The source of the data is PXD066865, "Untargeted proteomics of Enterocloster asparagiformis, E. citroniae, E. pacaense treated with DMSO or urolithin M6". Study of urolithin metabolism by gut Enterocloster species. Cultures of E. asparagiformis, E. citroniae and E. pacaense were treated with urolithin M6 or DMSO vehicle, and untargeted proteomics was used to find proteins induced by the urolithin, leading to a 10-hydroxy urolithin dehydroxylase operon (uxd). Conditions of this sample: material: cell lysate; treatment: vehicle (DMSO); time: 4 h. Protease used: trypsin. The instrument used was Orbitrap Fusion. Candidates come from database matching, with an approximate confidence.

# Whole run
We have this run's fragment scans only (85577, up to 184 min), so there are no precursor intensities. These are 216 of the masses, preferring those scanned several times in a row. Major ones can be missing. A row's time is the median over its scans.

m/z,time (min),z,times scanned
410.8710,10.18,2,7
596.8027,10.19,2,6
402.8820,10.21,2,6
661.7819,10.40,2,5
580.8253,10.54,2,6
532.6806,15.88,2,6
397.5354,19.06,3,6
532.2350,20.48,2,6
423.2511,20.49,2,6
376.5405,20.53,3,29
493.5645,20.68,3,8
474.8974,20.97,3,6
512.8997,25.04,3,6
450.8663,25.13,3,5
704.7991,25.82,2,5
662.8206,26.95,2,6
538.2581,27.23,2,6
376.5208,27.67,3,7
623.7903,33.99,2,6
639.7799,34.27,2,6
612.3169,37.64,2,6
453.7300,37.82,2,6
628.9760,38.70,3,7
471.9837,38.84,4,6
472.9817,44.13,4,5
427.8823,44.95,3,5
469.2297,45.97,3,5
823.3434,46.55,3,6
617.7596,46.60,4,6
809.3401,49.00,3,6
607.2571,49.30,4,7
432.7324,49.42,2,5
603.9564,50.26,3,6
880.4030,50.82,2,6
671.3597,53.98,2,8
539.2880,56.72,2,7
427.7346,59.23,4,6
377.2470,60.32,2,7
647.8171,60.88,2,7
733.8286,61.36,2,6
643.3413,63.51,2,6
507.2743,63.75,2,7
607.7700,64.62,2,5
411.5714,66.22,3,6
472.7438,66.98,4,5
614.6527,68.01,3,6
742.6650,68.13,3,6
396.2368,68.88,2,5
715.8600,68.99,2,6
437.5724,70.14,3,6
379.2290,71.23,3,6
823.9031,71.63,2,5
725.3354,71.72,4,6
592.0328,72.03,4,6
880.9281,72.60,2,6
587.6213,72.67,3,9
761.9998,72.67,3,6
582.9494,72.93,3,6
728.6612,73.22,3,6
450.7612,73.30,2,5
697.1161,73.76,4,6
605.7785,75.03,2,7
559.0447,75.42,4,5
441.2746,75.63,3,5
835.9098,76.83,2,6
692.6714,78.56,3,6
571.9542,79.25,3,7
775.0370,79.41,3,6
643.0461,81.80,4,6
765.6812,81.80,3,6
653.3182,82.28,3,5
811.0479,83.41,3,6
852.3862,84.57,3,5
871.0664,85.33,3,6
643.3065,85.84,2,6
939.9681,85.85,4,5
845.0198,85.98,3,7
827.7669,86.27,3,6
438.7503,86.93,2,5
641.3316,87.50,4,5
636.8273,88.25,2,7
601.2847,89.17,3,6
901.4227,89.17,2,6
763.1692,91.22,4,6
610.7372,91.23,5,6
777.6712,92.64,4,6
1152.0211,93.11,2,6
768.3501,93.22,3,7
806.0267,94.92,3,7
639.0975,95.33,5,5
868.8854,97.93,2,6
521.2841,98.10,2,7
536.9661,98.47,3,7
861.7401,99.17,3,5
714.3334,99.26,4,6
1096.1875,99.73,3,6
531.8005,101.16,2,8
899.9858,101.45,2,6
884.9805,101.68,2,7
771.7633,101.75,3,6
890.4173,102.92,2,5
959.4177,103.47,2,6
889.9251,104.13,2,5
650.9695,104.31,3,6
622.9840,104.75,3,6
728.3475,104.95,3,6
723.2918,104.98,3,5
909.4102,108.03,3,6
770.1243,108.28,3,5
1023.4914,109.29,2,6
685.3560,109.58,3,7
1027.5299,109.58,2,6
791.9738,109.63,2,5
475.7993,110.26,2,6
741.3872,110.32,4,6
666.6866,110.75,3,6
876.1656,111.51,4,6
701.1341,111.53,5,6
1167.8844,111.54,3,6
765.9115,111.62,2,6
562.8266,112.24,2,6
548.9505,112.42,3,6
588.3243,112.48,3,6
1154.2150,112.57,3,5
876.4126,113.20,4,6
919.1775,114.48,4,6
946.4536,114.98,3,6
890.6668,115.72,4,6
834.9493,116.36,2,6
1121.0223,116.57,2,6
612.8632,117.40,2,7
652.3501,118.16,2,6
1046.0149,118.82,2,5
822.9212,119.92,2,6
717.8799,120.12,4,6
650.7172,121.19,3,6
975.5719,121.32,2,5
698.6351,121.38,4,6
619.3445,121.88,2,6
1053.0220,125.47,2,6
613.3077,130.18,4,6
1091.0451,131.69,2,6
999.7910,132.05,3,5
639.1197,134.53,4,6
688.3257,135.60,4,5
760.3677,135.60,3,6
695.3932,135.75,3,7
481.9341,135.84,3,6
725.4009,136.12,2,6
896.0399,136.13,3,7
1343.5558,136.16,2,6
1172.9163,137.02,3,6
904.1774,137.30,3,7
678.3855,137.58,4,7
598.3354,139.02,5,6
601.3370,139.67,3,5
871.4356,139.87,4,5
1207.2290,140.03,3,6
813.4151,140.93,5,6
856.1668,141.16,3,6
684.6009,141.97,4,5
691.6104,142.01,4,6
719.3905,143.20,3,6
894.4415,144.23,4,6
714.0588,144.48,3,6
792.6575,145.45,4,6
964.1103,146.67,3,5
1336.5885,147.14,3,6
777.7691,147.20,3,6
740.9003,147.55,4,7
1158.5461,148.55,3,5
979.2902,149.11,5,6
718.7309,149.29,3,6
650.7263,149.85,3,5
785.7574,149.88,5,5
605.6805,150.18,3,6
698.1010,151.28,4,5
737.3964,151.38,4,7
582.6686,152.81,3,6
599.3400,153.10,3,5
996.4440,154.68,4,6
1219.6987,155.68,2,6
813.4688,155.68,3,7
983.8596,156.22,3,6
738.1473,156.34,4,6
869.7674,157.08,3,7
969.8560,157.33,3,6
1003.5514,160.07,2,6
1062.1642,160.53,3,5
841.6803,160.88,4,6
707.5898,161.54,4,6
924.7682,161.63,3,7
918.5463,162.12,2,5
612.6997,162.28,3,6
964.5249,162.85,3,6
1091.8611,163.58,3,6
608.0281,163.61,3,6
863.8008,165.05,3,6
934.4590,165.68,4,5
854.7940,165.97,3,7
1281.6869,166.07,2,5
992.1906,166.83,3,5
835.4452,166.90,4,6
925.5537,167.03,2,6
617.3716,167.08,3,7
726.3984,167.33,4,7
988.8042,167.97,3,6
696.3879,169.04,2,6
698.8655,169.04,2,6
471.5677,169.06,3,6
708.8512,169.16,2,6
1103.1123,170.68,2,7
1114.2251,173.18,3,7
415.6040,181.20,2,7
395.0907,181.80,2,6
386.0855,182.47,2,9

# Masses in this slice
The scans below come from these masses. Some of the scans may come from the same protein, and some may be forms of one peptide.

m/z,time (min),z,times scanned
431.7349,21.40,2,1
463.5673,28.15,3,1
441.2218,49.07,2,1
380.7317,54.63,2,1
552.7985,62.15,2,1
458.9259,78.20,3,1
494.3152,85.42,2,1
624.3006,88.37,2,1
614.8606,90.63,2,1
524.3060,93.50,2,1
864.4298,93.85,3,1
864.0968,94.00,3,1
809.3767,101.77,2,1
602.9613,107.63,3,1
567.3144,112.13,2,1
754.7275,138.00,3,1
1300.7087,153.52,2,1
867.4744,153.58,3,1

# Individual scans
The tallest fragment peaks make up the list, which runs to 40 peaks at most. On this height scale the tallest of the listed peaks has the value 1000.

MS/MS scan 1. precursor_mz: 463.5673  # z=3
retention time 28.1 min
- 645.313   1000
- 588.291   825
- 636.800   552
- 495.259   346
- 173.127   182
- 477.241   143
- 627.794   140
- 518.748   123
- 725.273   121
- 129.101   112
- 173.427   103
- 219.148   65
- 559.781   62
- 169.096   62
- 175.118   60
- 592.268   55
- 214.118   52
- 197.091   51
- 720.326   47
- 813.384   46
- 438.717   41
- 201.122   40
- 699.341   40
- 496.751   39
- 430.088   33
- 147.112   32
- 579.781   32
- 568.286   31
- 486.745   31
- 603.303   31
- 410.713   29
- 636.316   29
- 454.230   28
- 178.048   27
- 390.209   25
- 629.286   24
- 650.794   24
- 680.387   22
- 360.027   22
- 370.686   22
Best match: VNGELRQDSNTR
Confidence: 99%
Peaks accounted for: 175.118 = y1, 390.209 = y3, 477.241 = y4, 592.268 = y5, 720.326 = y6, 438.717 = y7 2+, 495.259 = y8 2+, 559.781 = y9 2+, 588.291 = y10 2+, 645.313 = y11 2+, 214.118 = b2, 486.745 = y8-NH3 2+, 579.781 = y10-NH3 2+, 636.800 = y11-NH3 2+, 197.091 = b2-NH3

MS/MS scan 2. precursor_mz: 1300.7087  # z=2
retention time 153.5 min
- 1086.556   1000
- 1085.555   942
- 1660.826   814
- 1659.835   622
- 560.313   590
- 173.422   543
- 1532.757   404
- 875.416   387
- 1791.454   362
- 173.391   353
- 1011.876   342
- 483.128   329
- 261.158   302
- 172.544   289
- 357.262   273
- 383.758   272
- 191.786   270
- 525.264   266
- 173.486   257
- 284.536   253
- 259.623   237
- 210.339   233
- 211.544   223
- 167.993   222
Best match: IFIQGIGLVGAGEFLPIAEDSGQIR
Confidence: 55%
Peaks accounted for: 560.313 = y5, 875.416 = y8, 1085.555 = y10, 1659.835 = y16, 261.158 = b2, 1086.556 = y10 13C, 1660.826 = y16 13C

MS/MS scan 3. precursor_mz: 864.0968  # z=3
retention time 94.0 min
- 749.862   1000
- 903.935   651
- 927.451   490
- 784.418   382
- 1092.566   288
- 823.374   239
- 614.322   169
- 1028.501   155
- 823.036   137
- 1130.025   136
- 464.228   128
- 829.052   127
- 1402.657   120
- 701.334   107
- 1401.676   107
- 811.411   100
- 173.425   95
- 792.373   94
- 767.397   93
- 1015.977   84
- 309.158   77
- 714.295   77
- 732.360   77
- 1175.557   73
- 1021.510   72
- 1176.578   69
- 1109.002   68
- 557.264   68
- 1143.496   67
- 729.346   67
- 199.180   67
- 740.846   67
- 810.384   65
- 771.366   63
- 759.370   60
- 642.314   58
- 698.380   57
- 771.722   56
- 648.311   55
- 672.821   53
Best match: DKVQAELPPNPPEFTPSEPVGEGR
Confidence: 90%
Peaks accounted for: 614.322 = y6, 927.451 = y9, 464.228 = y9 2+, 1028.501 = y10, 1175.557 = y11, 1401.676 = y13, 701.334 = y13 2+, 749.862 = y14 2+, 903.935 = y17 2+, 784.418 = b7, 1092.566 = b10, 740.846 = y14-H2O 2+, 767.397 = b7-NH3, 309.158 = int PPN

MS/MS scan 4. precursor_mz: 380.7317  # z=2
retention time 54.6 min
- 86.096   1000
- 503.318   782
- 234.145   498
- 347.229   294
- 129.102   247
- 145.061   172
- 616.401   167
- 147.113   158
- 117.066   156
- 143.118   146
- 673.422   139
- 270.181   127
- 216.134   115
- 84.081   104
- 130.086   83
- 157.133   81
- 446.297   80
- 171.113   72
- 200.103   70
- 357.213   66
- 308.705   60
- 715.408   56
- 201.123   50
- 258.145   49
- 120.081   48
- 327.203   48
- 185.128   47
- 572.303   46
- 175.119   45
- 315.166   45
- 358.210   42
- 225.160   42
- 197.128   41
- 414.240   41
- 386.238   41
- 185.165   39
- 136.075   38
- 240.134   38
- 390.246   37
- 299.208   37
Best match: SGLGVISK
Confidence: 99%
Peaks accounted for: 147.113 = y1, 234.145 = y2, 347.229 = y3, 446.297 = y4, 503.318 = y5, 616.401 = y6, 308.705 = y6 2+, 673.422 = y7, 145.061 = b2, 258.145 = b3, 315.166 = b4, 129.102 = y1-H2O, 130.086 = y1-NH3, 216.134 = y2-H2O, 240.134 = b3-H2O, 117.066 = a2, 143.118 = int GL-CO, 171.113 = int GL, 201.123 = int IS, 270.181 = int LGV, 327.203 = int GLGV, 357.213 = int GVIS, 84.081 = imm. K-NH3, 86.096 = imm. L/I

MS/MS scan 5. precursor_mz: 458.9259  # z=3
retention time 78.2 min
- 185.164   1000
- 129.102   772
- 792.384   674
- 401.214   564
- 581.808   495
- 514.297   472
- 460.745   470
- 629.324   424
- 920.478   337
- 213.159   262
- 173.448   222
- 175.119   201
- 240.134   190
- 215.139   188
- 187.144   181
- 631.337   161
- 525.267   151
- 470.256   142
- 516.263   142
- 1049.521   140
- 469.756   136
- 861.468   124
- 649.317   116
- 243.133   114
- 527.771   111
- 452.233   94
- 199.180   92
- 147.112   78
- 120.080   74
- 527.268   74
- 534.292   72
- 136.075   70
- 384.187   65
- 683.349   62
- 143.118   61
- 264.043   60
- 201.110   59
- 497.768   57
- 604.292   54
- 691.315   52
Best match: LVIEKYDIPER
Confidence: 99%
Peaks accounted for: 175.119 = y1, 401.214 = y3, 201.110 = y3 2+, 514.297 = y4, 629.324 = y5, 792.384 = y6, 920.478 = y7, 460.745 = y7 2+, 1049.521 = y8, 525.267 = y8 2+, 581.808 = y9 2+, 631.337 = y10 2+, 213.159 = b2, 861.468 = b7, 384.187 = y3-NH3, 452.233 = y7-NH3 2+, 516.263 = y8-H2O 2+, 185.164 = a2, 215.139 = int IE-CO, 243.133 = int IE, 534.292 = int IEKY, 136.075 = imm. Y

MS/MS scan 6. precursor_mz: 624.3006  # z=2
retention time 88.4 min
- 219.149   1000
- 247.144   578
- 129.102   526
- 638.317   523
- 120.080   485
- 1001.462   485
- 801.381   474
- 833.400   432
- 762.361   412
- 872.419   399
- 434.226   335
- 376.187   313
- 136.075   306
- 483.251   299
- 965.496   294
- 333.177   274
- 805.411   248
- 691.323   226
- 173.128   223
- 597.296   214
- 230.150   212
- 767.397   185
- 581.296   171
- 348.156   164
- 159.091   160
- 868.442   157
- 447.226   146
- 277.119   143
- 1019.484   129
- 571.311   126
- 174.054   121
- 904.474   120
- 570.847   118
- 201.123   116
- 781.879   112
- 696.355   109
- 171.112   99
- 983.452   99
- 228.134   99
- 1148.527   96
Best match: VFEAYGFTKGE
Confidence: 99%
Peaks accounted for: 333.177 = y3, 434.226 = y4, 581.296 = y5, 638.317 = y6, 801.381 = y7, 872.419 = y8, 1001.462 = y9, 1148.527 = y10, 247.144 = b2, 376.187 = b3, 447.226 = b4, 983.452 = y9-H2O, 219.149 = a2, 230.150 = int TK, 277.119 = int FE, 348.156 = int FEA, 120.080 = imm. F, 136.075 = imm. Y
Looks chimeric with: IKDYVDAVPTAVYTEGK (3+, m/z 623.66): 696.355 = y6, 767.397 = y7, 805.411 = b7, 868.442 = y8, 965.496 = y9

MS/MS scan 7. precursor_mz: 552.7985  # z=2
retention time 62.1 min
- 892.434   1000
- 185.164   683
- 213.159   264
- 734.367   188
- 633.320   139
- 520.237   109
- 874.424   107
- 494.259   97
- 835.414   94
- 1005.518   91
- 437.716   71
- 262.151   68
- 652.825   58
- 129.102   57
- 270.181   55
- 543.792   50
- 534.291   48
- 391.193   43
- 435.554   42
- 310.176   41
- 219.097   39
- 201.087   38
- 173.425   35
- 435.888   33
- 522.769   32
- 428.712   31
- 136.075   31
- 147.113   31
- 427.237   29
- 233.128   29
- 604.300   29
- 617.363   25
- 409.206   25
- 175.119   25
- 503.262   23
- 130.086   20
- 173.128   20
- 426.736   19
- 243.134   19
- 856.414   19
Best match: VLGTTLEESR
Confidence: 99%
Peaks accounted for: 175.119 = y1, 262.151 = y2, 391.193 = y3, 520.237 = y4, 633.320 = y5, 734.367 = y6, 835.414 = y7, 892.434 = y8, 1005.518 = y9, 503.262 = y9 2+, 213.159 = b2, 270.181 = b3, 409.206 = y7-H2O 2+, 874.424 = y8-H2O, 437.716 = y8-H2O 2+, 494.259 = y9-H2O 2+, 185.164 = a2, 543.792 = parent-H2O 2+, 243.134 = int LE

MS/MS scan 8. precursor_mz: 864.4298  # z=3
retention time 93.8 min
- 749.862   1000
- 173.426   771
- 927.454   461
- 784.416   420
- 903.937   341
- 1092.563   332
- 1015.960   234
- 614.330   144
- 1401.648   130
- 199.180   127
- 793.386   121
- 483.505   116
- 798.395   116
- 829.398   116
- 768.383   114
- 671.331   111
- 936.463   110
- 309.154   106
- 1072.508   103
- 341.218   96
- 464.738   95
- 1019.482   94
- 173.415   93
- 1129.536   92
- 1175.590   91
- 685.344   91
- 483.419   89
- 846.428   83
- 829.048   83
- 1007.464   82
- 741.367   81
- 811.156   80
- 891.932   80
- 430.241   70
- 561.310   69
Best match: DKVQAELPPNPPEFTPSEPVGEGR via the M+1 peak
Confidence: 90%
Peaks accounted for: 614.330 = y6, 927.454 = y9, 1175.590 = y11, 1401.648 = y13, 749.862 = y14 2+, 903.937 = y17 2+, 671.331 = b6, 784.416 = b7, 1092.563 = b10, 309.154 = int PPN

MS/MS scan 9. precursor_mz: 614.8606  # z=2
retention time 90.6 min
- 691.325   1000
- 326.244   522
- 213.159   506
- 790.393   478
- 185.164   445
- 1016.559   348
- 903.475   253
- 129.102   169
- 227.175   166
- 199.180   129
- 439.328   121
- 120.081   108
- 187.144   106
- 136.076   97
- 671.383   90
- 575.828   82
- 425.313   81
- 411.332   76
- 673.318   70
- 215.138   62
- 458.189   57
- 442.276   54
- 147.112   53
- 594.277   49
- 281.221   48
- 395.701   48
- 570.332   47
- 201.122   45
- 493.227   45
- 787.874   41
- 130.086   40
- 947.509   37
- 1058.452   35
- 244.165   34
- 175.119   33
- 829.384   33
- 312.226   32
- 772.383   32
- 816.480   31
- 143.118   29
Best match: IVLIVPTGSDSK
Confidence: 99%
Peaks accounted for: 147.112 = y1, 493.227 = y5, 594.277 = y6, 691.325 = y7, 790.393 = y8, 395.701 = y8 2+, 903.475 = y9, 1016.559 = y10, 213.159 = b2, 326.244 = b3, 439.328 = b4, 129.102 = y1-H2O, 130.086 = y1-NH3, 673.318 = y7-H2O, 772.383 = y8-H2O, 185.164 = a2, 411.332 = a4, 199.180 = int LI-CO, 227.175 = int LI, 425.313 = int VLIV, 458.189 = int PTGSD

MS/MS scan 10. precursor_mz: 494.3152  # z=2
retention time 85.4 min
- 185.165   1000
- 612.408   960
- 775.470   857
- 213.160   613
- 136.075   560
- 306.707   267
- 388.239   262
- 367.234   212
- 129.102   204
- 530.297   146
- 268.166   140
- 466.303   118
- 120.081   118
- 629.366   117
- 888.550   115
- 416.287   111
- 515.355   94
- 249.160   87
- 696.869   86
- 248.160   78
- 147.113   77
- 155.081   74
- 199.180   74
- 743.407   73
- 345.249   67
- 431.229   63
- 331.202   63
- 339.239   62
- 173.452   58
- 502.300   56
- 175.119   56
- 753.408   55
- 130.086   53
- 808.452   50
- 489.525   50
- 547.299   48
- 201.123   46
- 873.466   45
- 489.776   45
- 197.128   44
Best match: VIYPVAVVK
Confidence: 70%
Alternatives: VLYPVAVVK [30%]
The I/L forms fit the peaks equally well.
Peaks accounted for (top candidate): 147.113 = y1, 345.249 = y3, 416.287 = y4, 515.355 = y5, 612.408 = y6, 306.707 = y6 2+, 775.470 = y7, 388.239 = y7 2+, 888.550 = y8, 213.160 = b2, 129.102 = y1-H2O, 130.086 = y1-NH3, 185.165 = a2, 197.128 = int PV, 268.166 = int PVA, 367.234 = int PVAV, 431.229 = int YPVA, 466.303 = int PVAVV, 136.075 = imm. Y

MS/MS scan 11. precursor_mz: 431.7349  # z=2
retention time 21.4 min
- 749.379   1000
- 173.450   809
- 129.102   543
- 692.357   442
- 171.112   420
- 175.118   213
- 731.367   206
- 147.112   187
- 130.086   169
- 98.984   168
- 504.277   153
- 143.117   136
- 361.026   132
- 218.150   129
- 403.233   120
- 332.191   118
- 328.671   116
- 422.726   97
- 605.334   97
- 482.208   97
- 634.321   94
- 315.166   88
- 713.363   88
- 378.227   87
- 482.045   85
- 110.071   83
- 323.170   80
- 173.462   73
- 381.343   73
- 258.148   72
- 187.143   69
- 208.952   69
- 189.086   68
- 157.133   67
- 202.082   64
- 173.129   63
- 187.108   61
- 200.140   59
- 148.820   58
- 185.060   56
Best match: IGSTTANAK
Confidence: 99%
Peaks accounted for: 147.112 = y1, 218.150 = y2, 332.191 = y3, 403.233 = y4, 504.277 = y5, 605.334 = y6, 692.357 = y7, 749.379 = y8, 171.112 = b2, 258.148 = b3, 129.102 = y1-H2O, 130.086 = y1-NH3, 200.140 = y2-H2O, 315.166 = y3-NH3, 731.367 = y8-H2O, 143.117 = a2, 422.726 = parent-H2O 2+, 189.086 = int ST

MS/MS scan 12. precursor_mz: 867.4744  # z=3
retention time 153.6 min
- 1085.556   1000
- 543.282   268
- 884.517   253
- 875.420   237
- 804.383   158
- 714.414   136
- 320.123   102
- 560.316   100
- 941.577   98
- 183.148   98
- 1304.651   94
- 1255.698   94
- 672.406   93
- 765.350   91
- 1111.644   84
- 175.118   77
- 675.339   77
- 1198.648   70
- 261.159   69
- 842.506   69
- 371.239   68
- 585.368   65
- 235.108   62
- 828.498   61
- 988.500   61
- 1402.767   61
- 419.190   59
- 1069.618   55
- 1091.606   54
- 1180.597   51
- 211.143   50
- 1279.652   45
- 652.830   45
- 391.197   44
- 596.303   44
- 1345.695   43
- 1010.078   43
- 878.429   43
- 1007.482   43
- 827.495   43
Best match: IFIQGIGLVGAGEFLPIAEDSGQIR
Confidence: 98%
Peaks accounted for: 175.118 = y1, 560.316 = y5, 675.339 = y6, 804.383 = y7, 875.420 = y8, 988.500 = y9, 1085.556 = y10, 543.282 = y10 2+, 1198.648 = y11, 1345.695 = y12, 261.159 = b2, 672.406 = b6, 842.506 = b8, 941.577 = b9, 1255.698 = b13, 1402.767 = b14, 183.148 = int LP-CO, 211.143 = int LP
Looks chimeric with: DFGVYPAAHSAFLLNLGLETLPVR (3+, m/z 867.47): 320.123 = b3, 371.239 = y3, 419.190 = b4, 585.368 = y5, 714.414 = y6, 827.495 = y7, 884.517 = y8, 1111.644 = y10

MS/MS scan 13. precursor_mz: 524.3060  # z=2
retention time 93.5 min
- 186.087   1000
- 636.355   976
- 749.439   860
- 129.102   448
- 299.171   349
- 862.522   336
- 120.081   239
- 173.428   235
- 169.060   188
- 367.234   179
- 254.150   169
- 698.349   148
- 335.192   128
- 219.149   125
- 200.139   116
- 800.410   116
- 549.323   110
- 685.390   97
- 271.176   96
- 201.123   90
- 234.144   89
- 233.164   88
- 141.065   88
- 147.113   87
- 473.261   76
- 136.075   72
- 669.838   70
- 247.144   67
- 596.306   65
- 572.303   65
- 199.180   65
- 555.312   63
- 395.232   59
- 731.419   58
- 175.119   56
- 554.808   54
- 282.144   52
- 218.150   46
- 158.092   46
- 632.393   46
Best match: ANILSTLTSK
Confidence: 99%
Peaks accounted for: 147.113 = y1, 234.144 = y2, 335.192 = y3, 549.323 = y5, 636.355 = y6, 749.439 = y7, 862.522 = y8, 186.087 = b2, 299.171 = b3, 129.102 = y1-H2O, 169.060 = b2-NH3, 282.144 = b3-NH3, 395.232 = b4-NH3, 158.092 = a2, 271.176 = a3, 201.123 = int LS

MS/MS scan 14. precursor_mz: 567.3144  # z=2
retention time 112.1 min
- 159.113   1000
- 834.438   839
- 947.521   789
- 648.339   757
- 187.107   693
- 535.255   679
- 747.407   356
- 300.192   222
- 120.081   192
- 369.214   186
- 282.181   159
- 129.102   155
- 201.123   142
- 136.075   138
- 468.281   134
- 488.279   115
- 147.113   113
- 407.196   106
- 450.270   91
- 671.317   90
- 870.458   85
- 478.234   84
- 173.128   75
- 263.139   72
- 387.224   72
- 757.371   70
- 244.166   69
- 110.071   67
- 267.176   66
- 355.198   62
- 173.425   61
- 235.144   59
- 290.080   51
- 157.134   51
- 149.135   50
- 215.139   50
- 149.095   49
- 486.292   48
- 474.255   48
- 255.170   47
Best match: SVLSVLGAC[+58.0055]VK
Confidence: 90%
Peaks accounted for: 147.113 = y1, 407.196 = y3, 478.234 = y4, 535.255 = y5, 648.339 = y6, 747.407 = y7, 834.438 = y8, 947.521 = y9, 187.107 = b2, 300.192 = b3, 387.224 = b4, 486.292 = b5, 129.102 = y1-H2O, 282.181 = b3-H2O, 369.214 = b4-H2O, 468.281 = b5-H2O, 159.113 = a2, 173.128 = int LS-CO, 201.123 = int LS, 290.080 = int GAC[+58.0055]

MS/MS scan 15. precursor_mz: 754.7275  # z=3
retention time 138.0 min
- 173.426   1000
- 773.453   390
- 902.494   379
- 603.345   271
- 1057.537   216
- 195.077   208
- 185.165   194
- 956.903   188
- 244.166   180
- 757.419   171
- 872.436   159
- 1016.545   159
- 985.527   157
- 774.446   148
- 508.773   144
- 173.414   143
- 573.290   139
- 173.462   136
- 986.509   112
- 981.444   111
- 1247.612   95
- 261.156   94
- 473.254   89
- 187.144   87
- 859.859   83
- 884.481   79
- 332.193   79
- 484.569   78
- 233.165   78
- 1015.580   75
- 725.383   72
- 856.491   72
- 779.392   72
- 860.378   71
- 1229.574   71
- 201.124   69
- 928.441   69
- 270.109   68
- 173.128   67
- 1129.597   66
Best match: FLKPGDVVEC[+58.0055]TIEGIGTIANK
Confidence: 90%
Peaks accounted for: 332.193 = y3, 603.345 = y6, 773.453 = y8, 902.494 = y9, 1015.580 = y10, 261.156 = b2, 757.419 = b7, 856.491 = b8, 985.527 = b9, 1247.612 = b11, 884.481 = y9-H2O, 928.441 = y18-H2O 2+, 1229.574 = b11-H2O, 233.165 = a2, 270.109 = int PGD

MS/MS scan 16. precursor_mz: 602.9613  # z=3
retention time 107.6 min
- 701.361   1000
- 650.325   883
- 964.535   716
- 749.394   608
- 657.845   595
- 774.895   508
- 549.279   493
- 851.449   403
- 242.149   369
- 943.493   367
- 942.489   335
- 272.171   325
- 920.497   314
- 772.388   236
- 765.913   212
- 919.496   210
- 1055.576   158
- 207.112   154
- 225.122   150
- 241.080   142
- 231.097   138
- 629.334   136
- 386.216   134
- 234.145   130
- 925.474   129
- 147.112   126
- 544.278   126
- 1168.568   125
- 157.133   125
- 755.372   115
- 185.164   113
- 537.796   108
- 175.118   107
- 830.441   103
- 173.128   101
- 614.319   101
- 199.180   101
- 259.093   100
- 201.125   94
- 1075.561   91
Best match: EEFSGERPFAIYFSK
Confidence: 99%
Peaks accounted for: 147.112 = y1, 234.145 = y2, 544.278 = y4, 629.334 = y10 2+, 657.845 = y11 2+, 701.361 = y12 2+, 774.895 = y13 2+, 259.093 = b2, 241.080 = b2-H2O, 231.097 = a2

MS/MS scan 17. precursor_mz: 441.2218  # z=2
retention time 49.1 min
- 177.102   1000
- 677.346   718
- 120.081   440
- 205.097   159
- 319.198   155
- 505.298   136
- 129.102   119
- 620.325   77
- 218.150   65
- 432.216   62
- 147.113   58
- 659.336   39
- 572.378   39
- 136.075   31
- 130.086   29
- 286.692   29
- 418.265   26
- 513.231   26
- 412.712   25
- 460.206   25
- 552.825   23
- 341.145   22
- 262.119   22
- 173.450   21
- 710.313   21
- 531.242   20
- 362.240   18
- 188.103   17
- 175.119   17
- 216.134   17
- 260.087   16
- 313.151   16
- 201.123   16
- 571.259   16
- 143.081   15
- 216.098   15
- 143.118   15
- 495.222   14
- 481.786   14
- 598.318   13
Best match: GFGDSVTAK
Confidence: 99%
Peaks accounted for: 147.113 = y1, 218.150 = y2, 319.198 = y3, 418.265 = y4, 505.298 = y5, 620.325 = y6, 677.346 = y7, 412.712 = y8 2+, 205.097 = b2, 262.119 = b3, 129.102 = y1-H2O, 130.086 = y1-NH3, 201.123 = y2-NH3, 659.336 = y7-H2O, 177.102 = a2, 432.216 = parent-H2O 2+, 260.087 = int GDS, 120.081 = imm. F

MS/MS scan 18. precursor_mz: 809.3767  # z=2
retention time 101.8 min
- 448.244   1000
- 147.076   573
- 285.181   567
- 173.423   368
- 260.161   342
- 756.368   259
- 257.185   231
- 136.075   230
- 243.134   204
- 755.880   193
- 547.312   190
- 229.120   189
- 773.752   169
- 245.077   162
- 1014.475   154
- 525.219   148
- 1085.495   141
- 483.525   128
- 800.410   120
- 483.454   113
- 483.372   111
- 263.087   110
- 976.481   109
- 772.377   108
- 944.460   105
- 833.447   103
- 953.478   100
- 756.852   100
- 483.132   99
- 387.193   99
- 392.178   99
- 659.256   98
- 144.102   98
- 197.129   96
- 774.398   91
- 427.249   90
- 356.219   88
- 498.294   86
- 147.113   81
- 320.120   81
Best match: ELIAAEEEEAGSELQ
Confidence: 99%
Peaks accounted for: 147.076 = y1, 260.161 = y2, 243.134 = b2, 356.219 = b3, 427.249 = b4, 498.294 = b5, 756.368 = b7, 1014.475 = b9, 1085.495 = b10

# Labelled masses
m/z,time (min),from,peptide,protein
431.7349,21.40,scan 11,IGSTTANAK,"Phosphocarrier, HPr family (C0D235)"
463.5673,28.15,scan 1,VNGELRQDSNTR,Fumarylacetoacetate hydrolase family protein (A0ABV1DDD7)
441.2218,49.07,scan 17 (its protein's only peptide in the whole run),GFGDSVTAK,Glucokinase (A0AA41FD43) (rests on one peptide)
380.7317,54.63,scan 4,SGLGVISK,Fumarylacetoacetate hydrolase family protein (A0ABV1DDD7)
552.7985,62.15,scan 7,VLGTTLEESR,Diguanylate cyclase (GGDEF)-like protein (A0AA41FHD1)
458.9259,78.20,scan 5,LVIEKYDIPER,Diguanylate cyclase (GGDEF)-like protein (A0AA41FHD1)
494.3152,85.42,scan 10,VIYPVAVVK (I or L uncertain),Molybdate transport system substrate-binding protein (A0ABV2FYH2)
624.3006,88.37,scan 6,VFEAYGFTKGE,Molybdate transport system substrate-binding protein (A0ABV2FYH2)
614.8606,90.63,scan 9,IVLIVPTGSDSK,Molybdate transport system substrate-binding protein (A0ABV2FYH2)
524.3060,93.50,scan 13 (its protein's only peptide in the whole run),ANILSTLTSK,SpoIIE family protein phosphatase (A0A3E2VB79) (rests on one peptide)
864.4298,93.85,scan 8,DKVQAELPPNPPEFTPSEPVGEGR via the M+1 peak,Diguanylate cyclase (GGDEF)-like protein (A0AA41FHD1)
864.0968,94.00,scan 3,DKVQAELPPNPPEFTPSEPVGEGR,Diguanylate cyclase (GGDEF)-like protein (A0AA41FHD1)
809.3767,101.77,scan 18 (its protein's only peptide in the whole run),ELIAAEEEEAGSELQ,Uncharacterized protein (C0CXS4) (rests on one peptide)
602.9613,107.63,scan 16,EEFSGERPFAIYFSK,Fumarylacetoacetate hydrolase family protein (A0ABV1DDD7)
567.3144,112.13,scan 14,SVLSVLGAC[+58.0055]VK,"Phosphocarrier, HPr family (C0D235)"
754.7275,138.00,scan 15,FLKPGDVVEC[+58.0055]TIEGIGTIANK,Fumarylacetoacetate hydrolase family protein (A0ABV1DDD7)
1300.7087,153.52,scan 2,IFIQGIGLVGAGEFLPIAEDSGQIR (uncertain),"Diguanylate cyclase (GGDEF)-like protein (A0AA41FHD1), if the peptide is right"
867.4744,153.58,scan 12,IFIQGIGLVGAGEFLPIAEDSGQIR,Diguanylate cyclase (GGDEF)-like protein (A0AA41FHD1)

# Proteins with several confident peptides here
- Scans 1, 4, 15 and 16: 4 peptides of Fumarylacetoacetate hydrolase family protein (WMQ36_25870, A0ABV1DDD7, Enterocloster hominis). These scans cover residues 12-19, 105-119, 222-233 and 275-295 of its 298 residues.
- Scans 3, 5, 7, 8 and 12: 4 peptides of Diguanylate cyclase (GGDEF)-like protein (ABID13_005214, A0AA41FHD1, Enterocloster citroniae). These scans cover residues 9-32, 227-251, 298-308 and 436-445 of its 457 residues. Scan 2 may belong here too.
- Scans 6, 9 and 10: 3 peptides of Molybdate transport system substrate-binding protein (ABID13_002721, A0ABV2FYH2, Enterocloster citroniae). These scans cover residues 154-165, 259-267 and 290-300 of its 300 residues.
- Scans 11 and 14: 2 peptides of Phosphocarrier, HPr family (CLOSTASPAR_03324, C0D235, [Clostridium] asparagiforme). These scans cover residues 37-56 of its 87 residues.